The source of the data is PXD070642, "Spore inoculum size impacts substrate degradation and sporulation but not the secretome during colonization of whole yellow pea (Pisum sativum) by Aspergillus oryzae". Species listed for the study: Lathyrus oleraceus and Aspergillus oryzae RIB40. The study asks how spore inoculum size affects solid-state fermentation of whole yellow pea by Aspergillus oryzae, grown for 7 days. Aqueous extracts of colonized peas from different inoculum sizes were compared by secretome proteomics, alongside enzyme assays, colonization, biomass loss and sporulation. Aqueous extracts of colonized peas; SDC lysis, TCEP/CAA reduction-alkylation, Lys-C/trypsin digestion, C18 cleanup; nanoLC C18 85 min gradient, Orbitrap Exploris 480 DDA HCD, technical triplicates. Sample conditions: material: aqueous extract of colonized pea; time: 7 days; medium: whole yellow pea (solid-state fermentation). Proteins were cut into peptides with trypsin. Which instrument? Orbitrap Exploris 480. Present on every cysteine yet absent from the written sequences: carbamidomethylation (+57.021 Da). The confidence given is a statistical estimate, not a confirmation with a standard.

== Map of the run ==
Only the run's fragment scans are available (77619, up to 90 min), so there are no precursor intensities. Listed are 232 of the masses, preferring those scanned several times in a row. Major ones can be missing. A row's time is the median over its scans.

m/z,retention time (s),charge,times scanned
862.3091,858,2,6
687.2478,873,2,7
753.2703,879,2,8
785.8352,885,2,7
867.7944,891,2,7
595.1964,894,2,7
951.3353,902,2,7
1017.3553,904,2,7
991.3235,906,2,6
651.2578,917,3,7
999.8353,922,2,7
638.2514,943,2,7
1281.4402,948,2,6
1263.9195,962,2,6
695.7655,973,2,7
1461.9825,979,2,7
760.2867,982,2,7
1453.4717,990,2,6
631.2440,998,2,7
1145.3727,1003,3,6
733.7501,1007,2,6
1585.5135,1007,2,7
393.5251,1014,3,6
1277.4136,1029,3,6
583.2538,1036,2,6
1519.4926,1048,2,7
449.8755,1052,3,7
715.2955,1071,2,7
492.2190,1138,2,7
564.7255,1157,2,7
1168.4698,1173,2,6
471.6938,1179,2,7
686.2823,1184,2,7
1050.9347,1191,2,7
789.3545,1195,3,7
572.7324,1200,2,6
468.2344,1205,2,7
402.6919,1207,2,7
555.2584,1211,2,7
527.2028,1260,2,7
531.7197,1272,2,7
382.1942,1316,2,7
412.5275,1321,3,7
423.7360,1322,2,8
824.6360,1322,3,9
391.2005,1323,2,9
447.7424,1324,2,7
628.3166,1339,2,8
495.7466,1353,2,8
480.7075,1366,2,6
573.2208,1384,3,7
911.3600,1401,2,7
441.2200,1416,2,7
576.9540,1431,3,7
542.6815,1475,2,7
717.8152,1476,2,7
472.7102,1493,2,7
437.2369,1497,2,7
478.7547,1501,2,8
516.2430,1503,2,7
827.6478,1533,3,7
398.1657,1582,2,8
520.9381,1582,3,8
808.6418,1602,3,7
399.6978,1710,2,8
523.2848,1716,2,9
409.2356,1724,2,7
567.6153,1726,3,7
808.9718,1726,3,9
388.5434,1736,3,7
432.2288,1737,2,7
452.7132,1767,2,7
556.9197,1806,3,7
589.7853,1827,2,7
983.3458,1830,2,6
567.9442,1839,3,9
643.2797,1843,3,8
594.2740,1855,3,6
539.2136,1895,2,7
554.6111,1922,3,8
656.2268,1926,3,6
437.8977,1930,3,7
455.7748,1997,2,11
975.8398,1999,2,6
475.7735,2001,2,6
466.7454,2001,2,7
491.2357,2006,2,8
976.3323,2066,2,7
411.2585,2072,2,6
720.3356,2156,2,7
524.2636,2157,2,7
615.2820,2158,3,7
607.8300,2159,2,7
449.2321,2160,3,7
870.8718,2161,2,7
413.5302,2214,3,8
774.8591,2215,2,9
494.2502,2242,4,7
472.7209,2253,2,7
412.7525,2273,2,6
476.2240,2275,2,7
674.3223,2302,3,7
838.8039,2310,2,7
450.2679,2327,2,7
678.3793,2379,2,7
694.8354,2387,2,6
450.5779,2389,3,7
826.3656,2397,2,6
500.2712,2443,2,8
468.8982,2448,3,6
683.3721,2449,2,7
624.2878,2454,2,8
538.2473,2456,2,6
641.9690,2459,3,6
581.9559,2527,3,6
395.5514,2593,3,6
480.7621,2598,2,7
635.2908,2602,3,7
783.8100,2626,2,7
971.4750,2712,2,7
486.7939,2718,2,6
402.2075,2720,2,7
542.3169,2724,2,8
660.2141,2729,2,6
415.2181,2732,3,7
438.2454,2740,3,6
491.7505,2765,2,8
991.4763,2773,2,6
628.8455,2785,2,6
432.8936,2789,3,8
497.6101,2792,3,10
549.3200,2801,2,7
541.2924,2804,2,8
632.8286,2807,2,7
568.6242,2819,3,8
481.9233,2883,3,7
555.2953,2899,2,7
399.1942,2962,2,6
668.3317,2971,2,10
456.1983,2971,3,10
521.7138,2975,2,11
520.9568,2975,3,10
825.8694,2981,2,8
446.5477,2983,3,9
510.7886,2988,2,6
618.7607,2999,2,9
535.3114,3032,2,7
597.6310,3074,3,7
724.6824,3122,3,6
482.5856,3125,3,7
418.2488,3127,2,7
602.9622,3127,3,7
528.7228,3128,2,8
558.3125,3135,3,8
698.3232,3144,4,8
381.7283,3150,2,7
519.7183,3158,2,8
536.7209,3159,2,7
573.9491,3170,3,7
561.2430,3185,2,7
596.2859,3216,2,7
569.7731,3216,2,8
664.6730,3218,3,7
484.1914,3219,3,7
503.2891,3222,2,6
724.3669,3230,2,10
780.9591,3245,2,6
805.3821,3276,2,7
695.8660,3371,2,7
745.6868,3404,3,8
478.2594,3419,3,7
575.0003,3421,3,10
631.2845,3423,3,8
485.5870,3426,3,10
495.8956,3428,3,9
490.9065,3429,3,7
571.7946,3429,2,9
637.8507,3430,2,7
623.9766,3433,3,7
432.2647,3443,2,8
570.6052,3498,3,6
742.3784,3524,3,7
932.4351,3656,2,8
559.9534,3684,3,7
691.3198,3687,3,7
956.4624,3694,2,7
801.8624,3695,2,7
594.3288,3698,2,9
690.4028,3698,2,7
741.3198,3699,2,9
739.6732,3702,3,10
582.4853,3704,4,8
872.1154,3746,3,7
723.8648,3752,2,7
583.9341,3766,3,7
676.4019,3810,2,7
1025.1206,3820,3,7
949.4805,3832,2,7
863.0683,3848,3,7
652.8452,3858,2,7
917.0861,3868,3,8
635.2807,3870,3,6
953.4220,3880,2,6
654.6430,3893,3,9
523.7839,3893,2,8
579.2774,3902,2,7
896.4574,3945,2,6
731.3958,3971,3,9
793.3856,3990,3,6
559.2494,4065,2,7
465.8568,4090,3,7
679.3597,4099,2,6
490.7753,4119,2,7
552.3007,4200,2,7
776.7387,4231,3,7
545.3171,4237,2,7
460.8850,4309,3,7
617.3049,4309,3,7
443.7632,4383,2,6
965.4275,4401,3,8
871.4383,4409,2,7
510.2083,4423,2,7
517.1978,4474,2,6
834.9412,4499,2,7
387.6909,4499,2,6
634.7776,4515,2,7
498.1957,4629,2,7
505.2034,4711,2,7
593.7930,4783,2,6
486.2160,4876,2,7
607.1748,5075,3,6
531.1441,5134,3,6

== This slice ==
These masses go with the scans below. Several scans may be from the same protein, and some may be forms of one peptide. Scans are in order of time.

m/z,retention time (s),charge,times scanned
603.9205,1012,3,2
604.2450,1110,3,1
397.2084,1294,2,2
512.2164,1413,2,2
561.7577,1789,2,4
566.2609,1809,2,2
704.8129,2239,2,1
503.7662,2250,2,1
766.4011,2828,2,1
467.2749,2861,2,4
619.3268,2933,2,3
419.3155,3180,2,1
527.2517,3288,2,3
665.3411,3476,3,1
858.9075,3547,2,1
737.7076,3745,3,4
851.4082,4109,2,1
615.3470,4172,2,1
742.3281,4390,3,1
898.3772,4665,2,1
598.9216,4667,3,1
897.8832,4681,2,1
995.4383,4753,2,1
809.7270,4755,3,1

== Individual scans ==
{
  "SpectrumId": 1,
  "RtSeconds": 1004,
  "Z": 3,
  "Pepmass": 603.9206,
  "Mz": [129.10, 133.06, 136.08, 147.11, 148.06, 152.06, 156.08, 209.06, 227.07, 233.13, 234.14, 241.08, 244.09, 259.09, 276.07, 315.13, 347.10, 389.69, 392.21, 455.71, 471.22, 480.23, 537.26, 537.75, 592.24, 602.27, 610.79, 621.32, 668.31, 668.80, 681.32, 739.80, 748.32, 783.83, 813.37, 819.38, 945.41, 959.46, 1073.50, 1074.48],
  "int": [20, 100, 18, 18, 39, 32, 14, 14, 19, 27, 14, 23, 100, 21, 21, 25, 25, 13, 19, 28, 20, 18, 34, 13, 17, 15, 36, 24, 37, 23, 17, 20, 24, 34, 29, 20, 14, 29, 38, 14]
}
Labelled peaks:
ion	m/z
y1-H2O	129.10
y1	147.11
b2-NH3	227.07
y2	234.14
b2	244.09
internal-CD	276.07
b3	315.13
internal-ACD	347.10
y4	392.21
y10-H2O(2+)	471.22
y10(2+)	480.23
y11(2+)	537.26
y12-NH3(2+)	602.27
y12(2+)	610.79
y6	621.32
y13(2+)	668.31
y14-NH3(2+)	739.80
y14(2+)	748.32
y15(2+)	783.83
y10	959.46
y11	1073.50
Proposed peptides: {"DQACDFNGSGHTQSASK": "secure, 99%"}

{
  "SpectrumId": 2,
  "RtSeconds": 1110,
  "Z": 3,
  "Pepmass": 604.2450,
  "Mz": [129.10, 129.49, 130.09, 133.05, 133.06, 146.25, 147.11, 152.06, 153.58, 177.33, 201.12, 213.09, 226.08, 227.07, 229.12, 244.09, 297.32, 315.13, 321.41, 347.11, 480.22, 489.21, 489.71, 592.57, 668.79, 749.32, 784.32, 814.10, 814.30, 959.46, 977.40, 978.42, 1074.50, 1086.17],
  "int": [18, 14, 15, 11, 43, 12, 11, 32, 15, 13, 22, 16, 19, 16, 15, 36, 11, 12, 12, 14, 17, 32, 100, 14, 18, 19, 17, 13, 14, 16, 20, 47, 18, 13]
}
Against scan 1, this peptide measures about 0.97 Da heavier. Shared peaks include scan 1's b2, b3, y1, y10 and y10(2+). Moved by the same mass, divided by the ion's charge: scan 1's y11 to 1074.50, y13(2+) to 668.79, y15(2+) to 784.32.
Labelled peaks:
ion	m/z
y1-H2O	129.10
y1-NH3	130.09
y1	147.11
b2-H2O	226.08
b2-NH3	227.07
b2	244.09
b3	315.13
y10(2+)	480.22
y13(2+)	668.79
y15(2+)	784.32
y10	959.46
y11	1074.50
Proposed peptides: {"DQACDFN[+0.9840]GSGHTQSASK": "probable, 85%"}

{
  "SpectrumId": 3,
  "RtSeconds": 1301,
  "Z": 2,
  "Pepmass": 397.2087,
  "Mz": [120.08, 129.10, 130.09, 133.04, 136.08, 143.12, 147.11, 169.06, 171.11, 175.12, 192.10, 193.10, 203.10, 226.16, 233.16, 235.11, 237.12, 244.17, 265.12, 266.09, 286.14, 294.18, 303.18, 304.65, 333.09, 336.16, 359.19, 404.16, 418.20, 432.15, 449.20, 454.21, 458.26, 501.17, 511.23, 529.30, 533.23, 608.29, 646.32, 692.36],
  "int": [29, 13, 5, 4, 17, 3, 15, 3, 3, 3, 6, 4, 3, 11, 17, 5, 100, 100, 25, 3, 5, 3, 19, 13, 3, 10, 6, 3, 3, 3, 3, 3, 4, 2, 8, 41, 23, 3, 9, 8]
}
Labelled peaks:
ion	m/z
y1-H2O	129.10
y1-NH3	130.09
immonium Y	136.08
internal-AV-CO	143.12
y1	147.11
internal-AV	171.11
y2-H2O	226.16
internal-YA	235.11
a2	237.12
y2	244.17
b2	265.12
internal-AVD	286.14
b3	336.16
y3	359.19
y4	458.26
y5	529.30
y6	692.36
Proposed peptides: {"TYAVDPK": "secure, 99%"}

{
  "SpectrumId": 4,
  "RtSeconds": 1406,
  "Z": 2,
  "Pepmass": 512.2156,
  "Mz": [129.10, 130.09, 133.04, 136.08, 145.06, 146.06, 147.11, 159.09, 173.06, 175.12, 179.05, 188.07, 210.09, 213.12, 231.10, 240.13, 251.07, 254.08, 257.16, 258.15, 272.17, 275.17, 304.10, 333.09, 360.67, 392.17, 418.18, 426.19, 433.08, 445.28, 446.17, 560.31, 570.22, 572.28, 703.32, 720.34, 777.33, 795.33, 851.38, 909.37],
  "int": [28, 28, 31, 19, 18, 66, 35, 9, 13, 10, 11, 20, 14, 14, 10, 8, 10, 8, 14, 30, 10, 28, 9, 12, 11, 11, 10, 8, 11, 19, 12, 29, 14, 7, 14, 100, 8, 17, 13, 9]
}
Labelled peaks:
ion	m/z
y1-H2O	129.10
y1-NH3	130.09
immonium C(cam)	133.04
a2	145.06
y1	147.11
b2	173.06
y2-H2O	257.16
y2-NH3	258.15
y2	275.17
b3	304.10
internal-CDG	333.09
y6(2+)	360.67
y7(2+)	426.19
y4	445.28
internal-CDGI	446.17
y5	560.31
y6	720.34
y7	851.38
Proposed peptides: {"DGMCDGIQK": "secure, 99%"}

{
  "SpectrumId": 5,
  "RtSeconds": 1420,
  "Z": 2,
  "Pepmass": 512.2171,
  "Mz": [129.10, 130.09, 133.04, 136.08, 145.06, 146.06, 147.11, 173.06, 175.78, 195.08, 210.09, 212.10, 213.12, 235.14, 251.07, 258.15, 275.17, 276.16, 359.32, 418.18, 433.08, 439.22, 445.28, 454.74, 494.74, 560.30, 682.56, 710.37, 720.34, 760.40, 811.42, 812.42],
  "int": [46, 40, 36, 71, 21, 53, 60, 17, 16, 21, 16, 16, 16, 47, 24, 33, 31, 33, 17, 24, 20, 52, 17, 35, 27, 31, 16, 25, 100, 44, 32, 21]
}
Same precursor as scan 4 and at about the same time. Shared peaks include scan 4's b2, y1, y2, y4, y5 and y6.
Labelled peaks:
ion	m/z
y1-H2O	129.10
y1-NH3	130.09
immonium C(cam)	133.04
a2	145.06
y1	147.11
b2	173.06
y2-NH3	258.15
y2	275.17
y4	445.28
y5	560.30
y6	720.34
Proposed peptides: {"DGMCDGIQK": "secure, 99%"}

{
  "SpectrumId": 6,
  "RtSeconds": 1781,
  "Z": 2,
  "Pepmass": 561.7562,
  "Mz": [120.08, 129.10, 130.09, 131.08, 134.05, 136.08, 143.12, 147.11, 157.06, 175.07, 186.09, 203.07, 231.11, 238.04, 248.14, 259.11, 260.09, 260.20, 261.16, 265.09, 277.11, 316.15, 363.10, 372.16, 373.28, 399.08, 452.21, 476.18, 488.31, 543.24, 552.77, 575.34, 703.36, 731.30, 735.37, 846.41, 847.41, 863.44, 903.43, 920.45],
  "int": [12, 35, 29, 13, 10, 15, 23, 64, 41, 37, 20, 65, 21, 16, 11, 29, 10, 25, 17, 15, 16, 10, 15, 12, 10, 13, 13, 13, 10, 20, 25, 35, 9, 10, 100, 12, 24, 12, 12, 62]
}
Labelled peaks:
ion	m/z
y1-H2O	129.10
y1-NH3	130.09
y1	147.11
a2	175.07
internal-GQ	186.09
b2	203.07
b3	260.09
y2	260.20
internal-SDL	316.15
y3	373.28
y8-NH3(2+)	452.21
internal-CSDL	476.18
y4	488.31
y5	575.34
y6	735.37
y7-NH3	846.41
y7	863.44
y8-NH3	903.43
y8	920.45
Proposed peptides: {"SDGQCSDLLK": "secure, 99%"}

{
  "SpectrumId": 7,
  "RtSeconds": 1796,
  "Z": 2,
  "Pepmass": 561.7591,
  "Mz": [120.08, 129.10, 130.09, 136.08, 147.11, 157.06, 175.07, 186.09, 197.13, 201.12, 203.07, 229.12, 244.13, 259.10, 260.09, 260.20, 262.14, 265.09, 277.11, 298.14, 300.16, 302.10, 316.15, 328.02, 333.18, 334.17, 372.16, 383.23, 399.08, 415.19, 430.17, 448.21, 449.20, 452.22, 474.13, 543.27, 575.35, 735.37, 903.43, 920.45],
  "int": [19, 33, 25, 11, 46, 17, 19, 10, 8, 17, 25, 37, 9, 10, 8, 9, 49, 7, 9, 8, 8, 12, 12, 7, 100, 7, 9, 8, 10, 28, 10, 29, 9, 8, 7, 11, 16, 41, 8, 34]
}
Same precursor as scan 6 and at about the same time. The peaks in common include that scan's b2, b3, y1, y2, y5, y6 and y8.
Labelled peaks:
ion	m/z
y1-H2O	129.10
y1-NH3	130.09
y1	147.11
a2	175.07
b2	203.07
b3	260.09
y2	260.20
internal-SDL-H2O	298.14
internal-SDL	316.15
y8-NH3(2+)	452.22
y5	575.35
y6	735.37
y8-NH3	903.43
y8	920.45
Proposed peptides: {"SDGQCSDLLK": "secure, 99%"}

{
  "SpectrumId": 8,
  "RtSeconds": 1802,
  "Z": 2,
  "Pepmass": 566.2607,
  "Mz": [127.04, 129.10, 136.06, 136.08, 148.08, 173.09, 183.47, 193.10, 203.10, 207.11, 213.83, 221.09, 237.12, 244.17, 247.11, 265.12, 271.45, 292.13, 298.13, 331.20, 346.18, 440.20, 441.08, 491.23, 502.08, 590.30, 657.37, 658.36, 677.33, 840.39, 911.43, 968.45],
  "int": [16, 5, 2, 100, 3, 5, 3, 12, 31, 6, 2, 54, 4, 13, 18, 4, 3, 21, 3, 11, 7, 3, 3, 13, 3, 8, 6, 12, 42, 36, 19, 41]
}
Labelled peaks:
ion	m/z
y1-H2O	129.10
immonium Y	136.08
a2	193.10
b2	221.09
y2	244.17
b3	292.13
y3	331.20
y4	491.23
y5	590.30
y6	677.33
y7	840.39
y8	911.43
y9	968.45
Proposed peptides: {"YGAYSVCSPK": "secure, 99%"}

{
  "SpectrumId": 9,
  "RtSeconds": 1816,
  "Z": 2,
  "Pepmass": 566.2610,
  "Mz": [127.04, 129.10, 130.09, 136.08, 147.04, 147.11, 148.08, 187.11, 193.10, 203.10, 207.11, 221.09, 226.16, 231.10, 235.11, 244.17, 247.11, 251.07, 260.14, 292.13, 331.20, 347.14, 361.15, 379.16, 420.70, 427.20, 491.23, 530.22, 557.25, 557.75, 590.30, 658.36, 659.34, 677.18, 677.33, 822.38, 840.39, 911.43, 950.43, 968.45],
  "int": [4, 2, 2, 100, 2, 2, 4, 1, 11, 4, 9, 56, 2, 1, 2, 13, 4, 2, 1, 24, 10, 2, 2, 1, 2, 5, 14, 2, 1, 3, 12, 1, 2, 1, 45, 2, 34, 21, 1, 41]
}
Same precursor as scan 8 and at about the same time. The peaks in common include scan 8's y2, y3, y4, y5, y6, y7, y8 and y9.
Labelled peaks:
ion	m/z
y1-H2O	129.10
y1-NH3	130.09
immonium Y	136.08
y1	147.11
internal-SV	187.11
a2	193.10
internal-AY-CO	207.11
b2	221.09
y2-H2O	226.16
internal-AY	235.11
y2	244.17
b3	292.13
y3	331.20
internal-SVC	347.14
internal-GAYS	379.16
y7(2+)	420.70
y4	491.23
p-H2O(2+)	557.25
p-NH3(2+)	557.75
y5	590.30
y6	677.33
y7-H2O	822.38
y7	840.39
y8	911.43
y9-H2O	950.43
y9	968.45
Proposed peptides: {"YGAYSVCSPK": "secure, 99%"}

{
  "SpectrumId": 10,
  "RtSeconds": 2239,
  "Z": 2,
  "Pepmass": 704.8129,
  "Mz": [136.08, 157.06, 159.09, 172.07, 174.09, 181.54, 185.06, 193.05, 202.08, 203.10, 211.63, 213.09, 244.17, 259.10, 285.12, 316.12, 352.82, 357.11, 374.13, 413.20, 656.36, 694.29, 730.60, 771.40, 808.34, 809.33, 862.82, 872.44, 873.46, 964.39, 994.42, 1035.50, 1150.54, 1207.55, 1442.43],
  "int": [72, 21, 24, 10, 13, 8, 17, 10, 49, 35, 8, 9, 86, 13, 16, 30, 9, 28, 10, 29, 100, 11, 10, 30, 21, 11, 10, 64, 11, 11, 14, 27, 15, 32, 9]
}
Labelled peaks:
ion	m/z
immonium Y	136.08
internal-NG	172.07
a2	174.09
b2-NH3	185.06
b2	202.08
y2	244.17
b3	259.10
b4-NH3	357.11
b4	374.13
internal-DPLS	413.20
y6	656.36
y7	771.40
y8	872.44
y9	1035.50
y10	1150.54
y11	1207.55
Proposed peptides: {"SNGDYTDPLSDPK": "secure, 99%"}

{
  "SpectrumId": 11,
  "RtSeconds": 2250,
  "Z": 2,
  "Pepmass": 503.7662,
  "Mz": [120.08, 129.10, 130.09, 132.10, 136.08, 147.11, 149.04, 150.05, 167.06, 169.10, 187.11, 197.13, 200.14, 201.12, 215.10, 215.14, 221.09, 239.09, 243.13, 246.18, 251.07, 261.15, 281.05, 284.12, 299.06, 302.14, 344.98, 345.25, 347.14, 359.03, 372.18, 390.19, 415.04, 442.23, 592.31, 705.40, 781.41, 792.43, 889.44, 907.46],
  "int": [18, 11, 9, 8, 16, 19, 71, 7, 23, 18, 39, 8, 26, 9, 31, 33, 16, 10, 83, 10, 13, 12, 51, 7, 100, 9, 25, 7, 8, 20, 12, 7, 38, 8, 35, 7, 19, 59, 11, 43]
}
Labelled peaks:
ion	m/z
y1-H2O	129.10
y1-NH3	130.09
y1	147.11
a2	187.11
b2	215.10
y2	246.18
b3-H2O	284.12
b3	302.14
y3	345.25
internal-SCV	347.14
y5	592.31
y6	705.40
y7	792.43
y8-H2O	889.44
y8	907.46
Proposed peptides: {"VDSLSCVVK": "secure, 99%"}

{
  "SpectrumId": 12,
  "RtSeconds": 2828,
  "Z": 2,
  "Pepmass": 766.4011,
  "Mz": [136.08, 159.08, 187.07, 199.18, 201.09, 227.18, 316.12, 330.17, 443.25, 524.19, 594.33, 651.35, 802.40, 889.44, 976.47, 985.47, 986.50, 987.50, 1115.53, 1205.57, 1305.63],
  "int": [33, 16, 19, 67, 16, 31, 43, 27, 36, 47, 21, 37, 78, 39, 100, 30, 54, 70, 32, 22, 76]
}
Labelled peaks:
ion	m/z
a2	199.18
b2	227.18
internal-ITD	330.17
b4	443.25
y7	802.40
y8	889.44
y9	976.47
y12	1305.63
Proposed peptides: {"LITDLSSPSESINR": "probable, 90%"}

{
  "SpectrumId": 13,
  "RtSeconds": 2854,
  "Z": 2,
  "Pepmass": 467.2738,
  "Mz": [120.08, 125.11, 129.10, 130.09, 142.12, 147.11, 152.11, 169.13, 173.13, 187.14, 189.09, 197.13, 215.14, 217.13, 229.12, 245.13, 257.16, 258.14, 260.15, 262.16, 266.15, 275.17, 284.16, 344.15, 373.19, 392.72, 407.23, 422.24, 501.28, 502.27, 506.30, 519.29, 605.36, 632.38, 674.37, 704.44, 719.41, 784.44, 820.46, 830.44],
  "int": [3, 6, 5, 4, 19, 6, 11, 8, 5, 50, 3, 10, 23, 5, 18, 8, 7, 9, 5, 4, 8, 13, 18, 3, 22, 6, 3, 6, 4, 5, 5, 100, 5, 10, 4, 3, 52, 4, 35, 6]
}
Labelled peaks:
ion	m/z
y1-H2O	129.10
y1-NH3	130.09
y1	147.11
a2	187.14
internal-TS	189.09
b2-H2O	197.13
b2	215.14
y4(2+)	260.15
b3-H2O	284.16
y3-H2O	373.19
y4-H2O	501.28
y4-NH3	502.27
y4	519.29
y5	632.38
y6	719.41
y7	820.46
Proposed peptides: {"ITSLKPM[+15.9949]K": "uncertain, 55%", "ISTLKPM[+15.9949]K": "outside chance, 20%"}
These differ by one swap of neighbours.

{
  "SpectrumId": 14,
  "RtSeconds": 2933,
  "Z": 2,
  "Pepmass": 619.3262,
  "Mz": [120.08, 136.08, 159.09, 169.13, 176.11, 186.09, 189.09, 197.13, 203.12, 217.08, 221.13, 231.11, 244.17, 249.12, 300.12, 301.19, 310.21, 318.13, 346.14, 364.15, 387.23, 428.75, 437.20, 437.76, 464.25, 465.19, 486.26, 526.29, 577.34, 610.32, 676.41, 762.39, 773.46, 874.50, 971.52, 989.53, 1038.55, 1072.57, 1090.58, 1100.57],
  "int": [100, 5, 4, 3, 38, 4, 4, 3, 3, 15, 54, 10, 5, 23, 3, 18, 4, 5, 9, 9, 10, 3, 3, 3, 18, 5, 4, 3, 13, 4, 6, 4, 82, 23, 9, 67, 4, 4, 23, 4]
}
Labelled peaks:
ion	m/z
immonium F	120.08
immonium Y	136.08
internal-PV-CO	169.13
internal-TD-CO	189.09
internal-PV	197.13
internal-TD	217.08
a2	221.13
b2-H2O	231.11
y2	244.17
b2	249.12
internal-TDT-H2O	300.12
y3	301.19
internal-PVL	310.21
internal-TDT	318.13
b3-H2O	346.14
b3	364.15
y7(2+)	387.23
y8-H2O(2+)	428.75
y8(2+)	437.76
y4	464.25
y9-H2O(2+)	486.26
y5	577.34
p-H2O(2+)	610.32
y6	676.41
y7	773.46
y8	874.50
y9-H2O	971.52
y9	989.53
y10-H2O	1072.57
y10	1090.58
Proposed peptides: {"FTDTPVLYGPK": "secure, 99%"}

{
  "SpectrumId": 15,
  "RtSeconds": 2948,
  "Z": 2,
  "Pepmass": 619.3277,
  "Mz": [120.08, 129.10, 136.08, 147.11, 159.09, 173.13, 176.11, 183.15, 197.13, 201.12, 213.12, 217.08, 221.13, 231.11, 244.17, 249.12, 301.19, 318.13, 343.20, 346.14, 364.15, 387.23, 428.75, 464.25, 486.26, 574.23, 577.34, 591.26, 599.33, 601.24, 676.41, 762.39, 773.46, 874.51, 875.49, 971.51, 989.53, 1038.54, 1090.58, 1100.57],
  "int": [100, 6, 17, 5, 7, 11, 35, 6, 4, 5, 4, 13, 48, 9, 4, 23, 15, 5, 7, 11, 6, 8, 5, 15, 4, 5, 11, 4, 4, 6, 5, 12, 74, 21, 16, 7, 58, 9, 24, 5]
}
Same precursor as scan 14 and at about the same time. The peaks in common include that scan's y4, y5, y6, y7, y7(2+), y8, y9 and y10.
Labelled peaks:
ion	m/z
immonium F	120.08
y1-H2O	129.10
immonium Y	136.08
y1	147.11
internal-PV	197.13
internal-TD	217.08
a2	221.13
b2-H2O	231.11
y2	244.17
b2	249.12
y3	301.19
internal-TDT	318.13
b3-H2O	346.14
b3	364.15
y7(2+)	387.23
y8-H2O(2+)	428.75
y4	464.25
y9-H2O(2+)	486.26
y5	577.34
y6	676.41
y7	773.46
y8	874.51
y9-H2O	971.51
y9	989.53
y10	1090.58
Proposed peptides: {"FTDTPVLYGPK": "secure, 99%"}

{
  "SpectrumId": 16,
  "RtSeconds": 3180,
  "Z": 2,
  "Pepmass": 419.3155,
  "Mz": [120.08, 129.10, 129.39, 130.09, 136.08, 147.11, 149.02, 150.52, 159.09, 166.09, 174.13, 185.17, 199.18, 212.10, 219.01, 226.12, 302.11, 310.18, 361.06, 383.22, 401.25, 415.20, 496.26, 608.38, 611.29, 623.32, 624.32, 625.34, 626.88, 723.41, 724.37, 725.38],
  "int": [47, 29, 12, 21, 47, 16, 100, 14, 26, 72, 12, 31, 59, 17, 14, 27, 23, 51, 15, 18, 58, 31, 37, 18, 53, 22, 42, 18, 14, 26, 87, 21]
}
Labelled peaks: none made
Proposed peptides: unknown

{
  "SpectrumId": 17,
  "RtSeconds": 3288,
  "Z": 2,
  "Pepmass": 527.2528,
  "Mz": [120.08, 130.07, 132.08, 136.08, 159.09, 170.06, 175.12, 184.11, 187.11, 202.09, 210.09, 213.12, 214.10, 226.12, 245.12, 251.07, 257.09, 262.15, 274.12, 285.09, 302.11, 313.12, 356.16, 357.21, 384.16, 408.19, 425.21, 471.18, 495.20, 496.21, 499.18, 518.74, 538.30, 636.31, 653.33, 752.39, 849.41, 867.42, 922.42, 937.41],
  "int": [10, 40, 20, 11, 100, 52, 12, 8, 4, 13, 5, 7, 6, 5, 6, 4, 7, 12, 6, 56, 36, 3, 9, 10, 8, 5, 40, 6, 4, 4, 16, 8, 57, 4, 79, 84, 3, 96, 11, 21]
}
Labelled peaks:
ion	m/z
immonium Y	136.08
immonium W	159.09
y1	175.12
y2-NH3	245.12
y2	262.15
a2	274.12
b2	302.11
y3-NH3	408.19
y3	425.21
p-NH3(2+)	518.74
y4	538.30
y5	653.33
y6	752.39
y7-H2O	849.41
y7	867.42
Proposed peptides: {"WDVDLYSR": "secure, 99%"}

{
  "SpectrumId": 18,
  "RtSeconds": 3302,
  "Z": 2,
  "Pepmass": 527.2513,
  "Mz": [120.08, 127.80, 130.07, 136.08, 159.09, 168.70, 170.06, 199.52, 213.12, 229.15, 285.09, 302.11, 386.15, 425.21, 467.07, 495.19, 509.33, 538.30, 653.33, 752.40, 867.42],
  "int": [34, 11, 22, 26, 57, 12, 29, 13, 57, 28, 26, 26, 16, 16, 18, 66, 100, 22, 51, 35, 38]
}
The same precursor as scan 17 and at about the same time. Recurring here: scan 17's b2, y3, y4, y5, y6 and y7.
Labelled peaks:
ion	m/z
immonium Y	136.08
immonium W	159.09
b2	302.11
y3	425.21
y4	538.30
y5	653.33
y6	752.40
y7	867.42
Proposed peptides: {"WDVDLYSR": "secure, 99%"}

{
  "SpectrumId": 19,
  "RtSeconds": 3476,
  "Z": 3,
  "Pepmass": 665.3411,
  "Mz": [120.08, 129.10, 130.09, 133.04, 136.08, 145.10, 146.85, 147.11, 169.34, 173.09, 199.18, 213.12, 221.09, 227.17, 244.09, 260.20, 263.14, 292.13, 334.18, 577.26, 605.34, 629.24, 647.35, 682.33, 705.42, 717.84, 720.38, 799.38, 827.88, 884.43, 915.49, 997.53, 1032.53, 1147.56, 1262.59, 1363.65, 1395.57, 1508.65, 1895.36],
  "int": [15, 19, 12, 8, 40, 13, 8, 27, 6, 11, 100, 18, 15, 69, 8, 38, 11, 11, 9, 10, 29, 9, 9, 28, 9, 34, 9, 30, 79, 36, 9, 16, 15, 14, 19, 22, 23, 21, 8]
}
Labelled peaks:
ion	m/z
y1-H2O	129.10
y1-NH3	130.09
immonium Y	136.08
internal-AT-CO	145.10
y1	147.11
internal-AT	173.09
a2	199.18
internal-GY	221.09
b2	227.17
y2	260.20
internal-GYA	292.13
internal-IGY	334.18
y12(2+)	682.33
y13(2+)	717.84
y14(2+)	799.38
y15(2+)	827.88
y16(2+)	884.43
y9	1032.53
y10	1147.56
y11	1262.59
y12	1363.65
Proposed peptides: {"LLIGYATDDDASIRDDLK": "secure, 99%"}

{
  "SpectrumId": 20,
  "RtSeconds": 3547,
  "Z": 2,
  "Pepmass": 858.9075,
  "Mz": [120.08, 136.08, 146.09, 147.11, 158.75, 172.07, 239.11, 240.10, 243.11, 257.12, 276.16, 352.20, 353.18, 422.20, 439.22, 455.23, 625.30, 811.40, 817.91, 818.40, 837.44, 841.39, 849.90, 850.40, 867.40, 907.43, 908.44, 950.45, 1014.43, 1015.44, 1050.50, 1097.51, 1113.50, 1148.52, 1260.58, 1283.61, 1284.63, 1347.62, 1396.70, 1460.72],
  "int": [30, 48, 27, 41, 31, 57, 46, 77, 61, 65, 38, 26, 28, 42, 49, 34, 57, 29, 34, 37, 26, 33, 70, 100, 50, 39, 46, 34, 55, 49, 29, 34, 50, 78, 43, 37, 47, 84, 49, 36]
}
Labelled peaks:
ion	m/z
immonium F	120.08
immonium Y	136.08
y1	147.11
b2-H2O	239.11
b2-NH3	240.10
internal-NQ	243.11
b2	257.12
y2	276.16
b3-H2O	352.20
b3-NH3	353.18
y3	439.22
y4	625.30
p-H2O(2+)	849.90
b7	850.40
y6	867.40
y7	1014.43
y8	1113.50
y9	1260.58
y10-CH4SO	1283.61
y10	1347.62
y11-CH4SO	1396.70
Proposed peptides: {"QQLSFVM[+15.9949]NQWYEK": "secure, 99%"}

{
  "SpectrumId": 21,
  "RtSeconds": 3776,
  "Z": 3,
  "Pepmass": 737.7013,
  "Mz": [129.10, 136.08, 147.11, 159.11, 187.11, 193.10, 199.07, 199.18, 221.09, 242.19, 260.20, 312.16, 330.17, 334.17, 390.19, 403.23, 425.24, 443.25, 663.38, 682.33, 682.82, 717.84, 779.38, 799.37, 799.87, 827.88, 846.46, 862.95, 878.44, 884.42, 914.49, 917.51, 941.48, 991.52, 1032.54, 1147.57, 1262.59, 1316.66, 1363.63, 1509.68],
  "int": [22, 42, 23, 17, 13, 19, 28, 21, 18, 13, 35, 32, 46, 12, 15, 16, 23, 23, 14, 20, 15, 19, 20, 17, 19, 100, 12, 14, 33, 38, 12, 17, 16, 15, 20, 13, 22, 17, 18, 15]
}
Labelled peaks:
ion	m/z
y1-H2O	129.10
immonium Y	136.08
y1	147.11
internal-GY-CO	193.10
b2-H2O	199.07
internal-GY	221.09
y2-H2O	242.19
y2	260.20
b3-H2O	312.16
b3	330.17
b4-H2O	425.24
b4	443.25
y12(2+)	682.33
y13(2+)	717.84
y14(2+)	799.37
y15(2+)	827.88
y7	846.46
y16(2+)	884.42
y8	917.51
y9	1032.54
y10	1147.57
y11	1262.59
y12	1363.63
Proposed peptides: {"ESLLIGYATDDDASIRDDLK as its M+1 isotope": "secure, 99%"}

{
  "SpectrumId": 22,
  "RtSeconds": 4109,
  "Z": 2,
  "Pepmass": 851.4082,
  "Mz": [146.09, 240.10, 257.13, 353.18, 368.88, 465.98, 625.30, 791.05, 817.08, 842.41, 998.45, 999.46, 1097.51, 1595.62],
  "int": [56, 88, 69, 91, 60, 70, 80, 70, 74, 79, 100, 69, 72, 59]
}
Labelled peaks:
ion	m/z
b2-NH3	240.10
b2	257.13
b3-NH3	353.18
y4	625.30
p-NH3(2+)	842.41
y7	998.45
y8	1097.51
Proposed peptides: {"QQLSFVMNQWYEK as its M+1 isotope": "probable, 90%"}

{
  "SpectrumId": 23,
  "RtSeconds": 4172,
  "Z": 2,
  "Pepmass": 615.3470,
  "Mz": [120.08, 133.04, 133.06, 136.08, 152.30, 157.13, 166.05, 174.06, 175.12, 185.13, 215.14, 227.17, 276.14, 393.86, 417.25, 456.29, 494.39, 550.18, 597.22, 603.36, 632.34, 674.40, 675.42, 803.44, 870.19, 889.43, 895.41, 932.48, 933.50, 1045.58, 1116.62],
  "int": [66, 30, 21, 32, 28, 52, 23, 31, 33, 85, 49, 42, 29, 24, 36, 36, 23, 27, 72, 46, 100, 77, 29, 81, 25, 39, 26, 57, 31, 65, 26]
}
Labelled peaks:
ion	m/z
immonium F	120.08
a2	157.13
y1	175.12
b2	185.13
y4	456.29
y5	603.36
y6	674.40
y7	803.44
y8	932.48
y9	1045.58
y10	1116.62
Proposed peptides: {"IALEEAFALPR": "secure, 99%"}

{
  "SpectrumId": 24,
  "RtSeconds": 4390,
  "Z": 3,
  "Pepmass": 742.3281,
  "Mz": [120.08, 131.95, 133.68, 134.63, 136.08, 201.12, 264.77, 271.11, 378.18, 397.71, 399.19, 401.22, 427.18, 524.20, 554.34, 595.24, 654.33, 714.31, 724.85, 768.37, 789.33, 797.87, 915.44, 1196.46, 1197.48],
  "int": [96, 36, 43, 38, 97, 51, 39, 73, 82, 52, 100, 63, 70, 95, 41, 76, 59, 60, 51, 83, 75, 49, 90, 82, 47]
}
Labelled peaks:
ion	m/z
immonium F	120.08
immonium Y	136.08
y2-NH3	201.12
y3	378.18
y5	654.33
y6	768.37
b7	789.33
y7	915.44
b10	1196.46
Proposed peptides: {"DSVKEDDYEDLFNYICAK as its M+1 isotope": "probable, 90%"}

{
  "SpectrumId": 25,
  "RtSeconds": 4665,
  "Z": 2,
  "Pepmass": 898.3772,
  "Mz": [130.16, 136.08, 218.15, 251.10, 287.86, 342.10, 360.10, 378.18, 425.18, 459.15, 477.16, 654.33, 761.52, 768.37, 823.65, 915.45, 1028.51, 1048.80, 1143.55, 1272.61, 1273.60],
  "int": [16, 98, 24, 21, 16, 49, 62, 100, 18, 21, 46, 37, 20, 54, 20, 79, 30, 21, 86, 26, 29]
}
Labelled peaks:
ion	m/z
immonium Y	136.08
y2	218.15
b3-H2O	342.10
b3	360.10
y3	378.18
internal-FNY	425.18
y5	654.33
y6	768.37
y7	915.45
y8	1028.51
y9	1143.55
y10	1272.61
Proposed peptides: {"EDDYEDLFNYICAK as its M+1 isotope": "secure, 99%"}

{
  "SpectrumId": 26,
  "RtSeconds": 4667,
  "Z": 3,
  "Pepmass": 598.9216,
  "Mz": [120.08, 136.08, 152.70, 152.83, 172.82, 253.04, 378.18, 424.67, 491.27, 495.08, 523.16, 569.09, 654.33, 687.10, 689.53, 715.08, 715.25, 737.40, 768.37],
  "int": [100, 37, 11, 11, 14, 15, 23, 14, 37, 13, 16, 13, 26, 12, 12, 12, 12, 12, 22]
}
Labelled peaks:
ion	m/z
immonium F	120.08
immonium Y	136.08
y3	378.18
y4	491.27
y5	654.33
y6	768.37
Proposed peptides: {"EDDYEDLFNYICAK": "probable, 90%"}

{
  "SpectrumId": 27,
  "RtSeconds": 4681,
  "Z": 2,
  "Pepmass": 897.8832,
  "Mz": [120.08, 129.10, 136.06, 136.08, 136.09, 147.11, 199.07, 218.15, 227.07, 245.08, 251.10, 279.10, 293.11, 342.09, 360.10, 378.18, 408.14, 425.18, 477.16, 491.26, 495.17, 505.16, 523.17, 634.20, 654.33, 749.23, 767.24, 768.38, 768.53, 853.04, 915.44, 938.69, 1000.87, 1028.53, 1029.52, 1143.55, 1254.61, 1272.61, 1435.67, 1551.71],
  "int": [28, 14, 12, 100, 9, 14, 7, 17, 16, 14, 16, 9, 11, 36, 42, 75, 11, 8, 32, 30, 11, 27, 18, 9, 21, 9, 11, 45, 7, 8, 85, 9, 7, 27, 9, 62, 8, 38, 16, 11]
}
The same neutral mass as scan 26, in a different charge state and at about the same time. Recurring here: scan 26's y3, y4, y5 and y6.
Labelled peaks:
ion	m/z
immonium F	120.08
y1-H2O	129.10
immonium Y	136.08
y1	147.11
y2	218.15
b2-H2O	227.07
b2	245.08
internal-YE	293.11
b3-H2O	342.09
b3	360.10
y3	378.18
internal-DYE	408.14
internal-FNY	425.18
y4	491.26
a4	495.17
b4-H2O	505.16
b4	523.17
b5-H2O	634.20
y5	654.33
b6-H2O	749.23
b6	767.24
y6	768.38
y7	915.44
y8	1028.53
y9	1143.55
y10	1272.61
y11	1435.67
Proposed peptides: {"EDDYEDLFNYICAK": "secure, 99%"}

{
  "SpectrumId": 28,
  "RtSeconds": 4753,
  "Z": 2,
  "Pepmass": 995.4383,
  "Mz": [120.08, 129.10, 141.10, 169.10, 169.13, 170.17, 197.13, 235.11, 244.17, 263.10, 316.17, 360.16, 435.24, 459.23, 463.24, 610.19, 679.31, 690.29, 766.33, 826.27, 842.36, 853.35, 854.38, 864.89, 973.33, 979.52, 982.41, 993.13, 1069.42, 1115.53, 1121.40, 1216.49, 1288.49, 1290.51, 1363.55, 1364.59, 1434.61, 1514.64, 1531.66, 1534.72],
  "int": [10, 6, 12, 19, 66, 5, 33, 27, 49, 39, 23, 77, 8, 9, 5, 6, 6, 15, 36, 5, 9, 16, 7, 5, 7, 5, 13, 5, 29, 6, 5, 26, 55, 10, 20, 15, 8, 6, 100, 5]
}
Labelled peaks:
ion	m/z
immonium F	120.08
y1-H2O	129.10
internal-PA-CO	141.10
internal-PA	169.10
internal-PV-CO	169.13
internal-PV	197.13
a2	235.11
y2	244.17
b2	263.10
internal-PAF	316.17
b3	360.16
b4	459.23
y6	690.29
y13(2+)	766.33
y7	853.35
y8	982.41
y9	1069.42
y10	1216.49
y11	1363.55
y12	1434.61
y13-NH3	1514.64
y13	1531.66
Proposed peptides: {"DFPVPAFFSEYGCNDPK": "secure, 99%"}

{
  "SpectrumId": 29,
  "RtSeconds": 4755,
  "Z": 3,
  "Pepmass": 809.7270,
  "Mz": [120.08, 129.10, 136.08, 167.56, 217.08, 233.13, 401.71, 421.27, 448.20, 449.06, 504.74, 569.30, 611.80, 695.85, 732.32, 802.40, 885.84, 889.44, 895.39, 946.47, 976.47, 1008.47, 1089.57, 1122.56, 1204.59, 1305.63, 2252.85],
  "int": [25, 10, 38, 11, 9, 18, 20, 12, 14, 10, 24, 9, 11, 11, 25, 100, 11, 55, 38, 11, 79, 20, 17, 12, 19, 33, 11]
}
Labelled peaks:
ion	m/z
immonium Y	136.08
internal-TD	217.08
a2	233.13
y7(2+)	401.71
b7	732.32
y7	802.40
y8	889.44
b8	895.39
y9	976.47
b9	1008.47
y10	1089.57
y11	1204.59
y12	1305.63
Proposed peptides: {"M[+15.9949]LDDAGIYLITDLSSPSESINR as its M+1 isotope": "probable, 90%"}

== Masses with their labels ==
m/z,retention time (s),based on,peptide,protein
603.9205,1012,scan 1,DQACDFNGSGHTQSASK,"1,3-beta-glucanosyltransferase (Q2UMT1)"
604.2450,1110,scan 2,DQACDFN[+0.9840]GSGHTQSASK,"1,3-beta-glucanosyltransferase (Q2UMT1)"
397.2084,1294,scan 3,TYAVDPK,"1,3-beta-glucanosyltransferase (Q2UMT1)"
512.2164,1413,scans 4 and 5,DGMCDGIQK,"1,3-beta-glucanosyltransferase (Q2UMT1)"
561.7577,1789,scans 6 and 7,SDGQCSDLLK,"1,3-beta-glucanosyltransferase (Q2UMT1)"
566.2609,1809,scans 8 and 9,YGAYSVCSPK,"1,3-beta-glucanosyltransferase (Q2UMT1)"
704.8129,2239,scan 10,SNGDYTDPLSDPK,"1,3-beta-glucanosyltransferase (Q2UMT1)"
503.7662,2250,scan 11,VDSLSCVVK,"1,3-beta-glucanosyltransferase (Q2UMT1)"
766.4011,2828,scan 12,LITDLSSPSESINR,"1,3-beta-glucanosyltransferase (Q2UMT1)"
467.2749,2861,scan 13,ITSLKPM[+15.9949]K (uncertain),-
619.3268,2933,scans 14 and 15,FTDTPVLYGPK,"1,3-beta-glucanosyltransferase (Q2UMT1)"
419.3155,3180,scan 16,unlabelled,-
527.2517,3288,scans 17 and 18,WDVDLYSR,"1,3-beta-glucanosyltransferase (Q2UMT1)"
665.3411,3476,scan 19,LLIGYATDDDASIRDDLK,"1,3-beta-glucanosyltransferase (Q2UMT1)"
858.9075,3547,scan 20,QQLSFVM[+15.9949]NQWYEK,"1,3-beta-glucanosyltransferase (Q2UMT1)"
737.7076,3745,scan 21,ESLLIGYATDDDASIRDDLK as its M+1 isotope,"1,3-beta-glucanosyltransferase (Q2UMT1)"
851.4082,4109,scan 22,QQLSFVMNQWYEK as its M+1 isotope,"1,3-beta-glucanosyltransferase (Q2UMT1)"
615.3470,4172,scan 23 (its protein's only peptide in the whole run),IALEEAFALPR,AO090005000447 (rests on one peptide)
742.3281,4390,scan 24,DSVKEDDYEDLFNYICAK as its M+1 isotope,"1,3-beta-glucanosyltransferase (Q2UMT1)"
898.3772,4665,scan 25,EDDYEDLFNYICAK as its M+1 isotope,"1,3-beta-glucanosyltransferase (Q2UMT1)"
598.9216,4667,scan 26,EDDYEDLFNYICAK,"1,3-beta-glucanosyltransferase (Q2UMT1)"
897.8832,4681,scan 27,EDDYEDLFNYICAK,"1,3-beta-glucanosyltransferase (Q2UMT1)"
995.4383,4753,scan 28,DFPVPAFFSEYGCNDPK,"1,3-beta-glucanosyltransferase (Q2UMT1)"
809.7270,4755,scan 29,M[+15.9949]LDDAGIYLITDLSSPSESINR as its M+1 isotope,"1,3-beta-glucanosyltransferase (Q2UMT1)"

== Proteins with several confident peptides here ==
- Scans 1, 2, 3, 4, 5, 6, 7, 8, 9, 10, 11, 12, 14, 15, 17, 18, 19, 20, 21, 22, 24, 25, 26, 27, 28 and 29: 17 peptides of 1,3-beta-glucanosyltransferase (AO090001000635, Q2UMT1). These scans cover residues 40-52, 71-77, 86-107, 112-119, 173-192, 234-250, 254-264, 356-391, 398-420 and 425-451 of its 518 residues.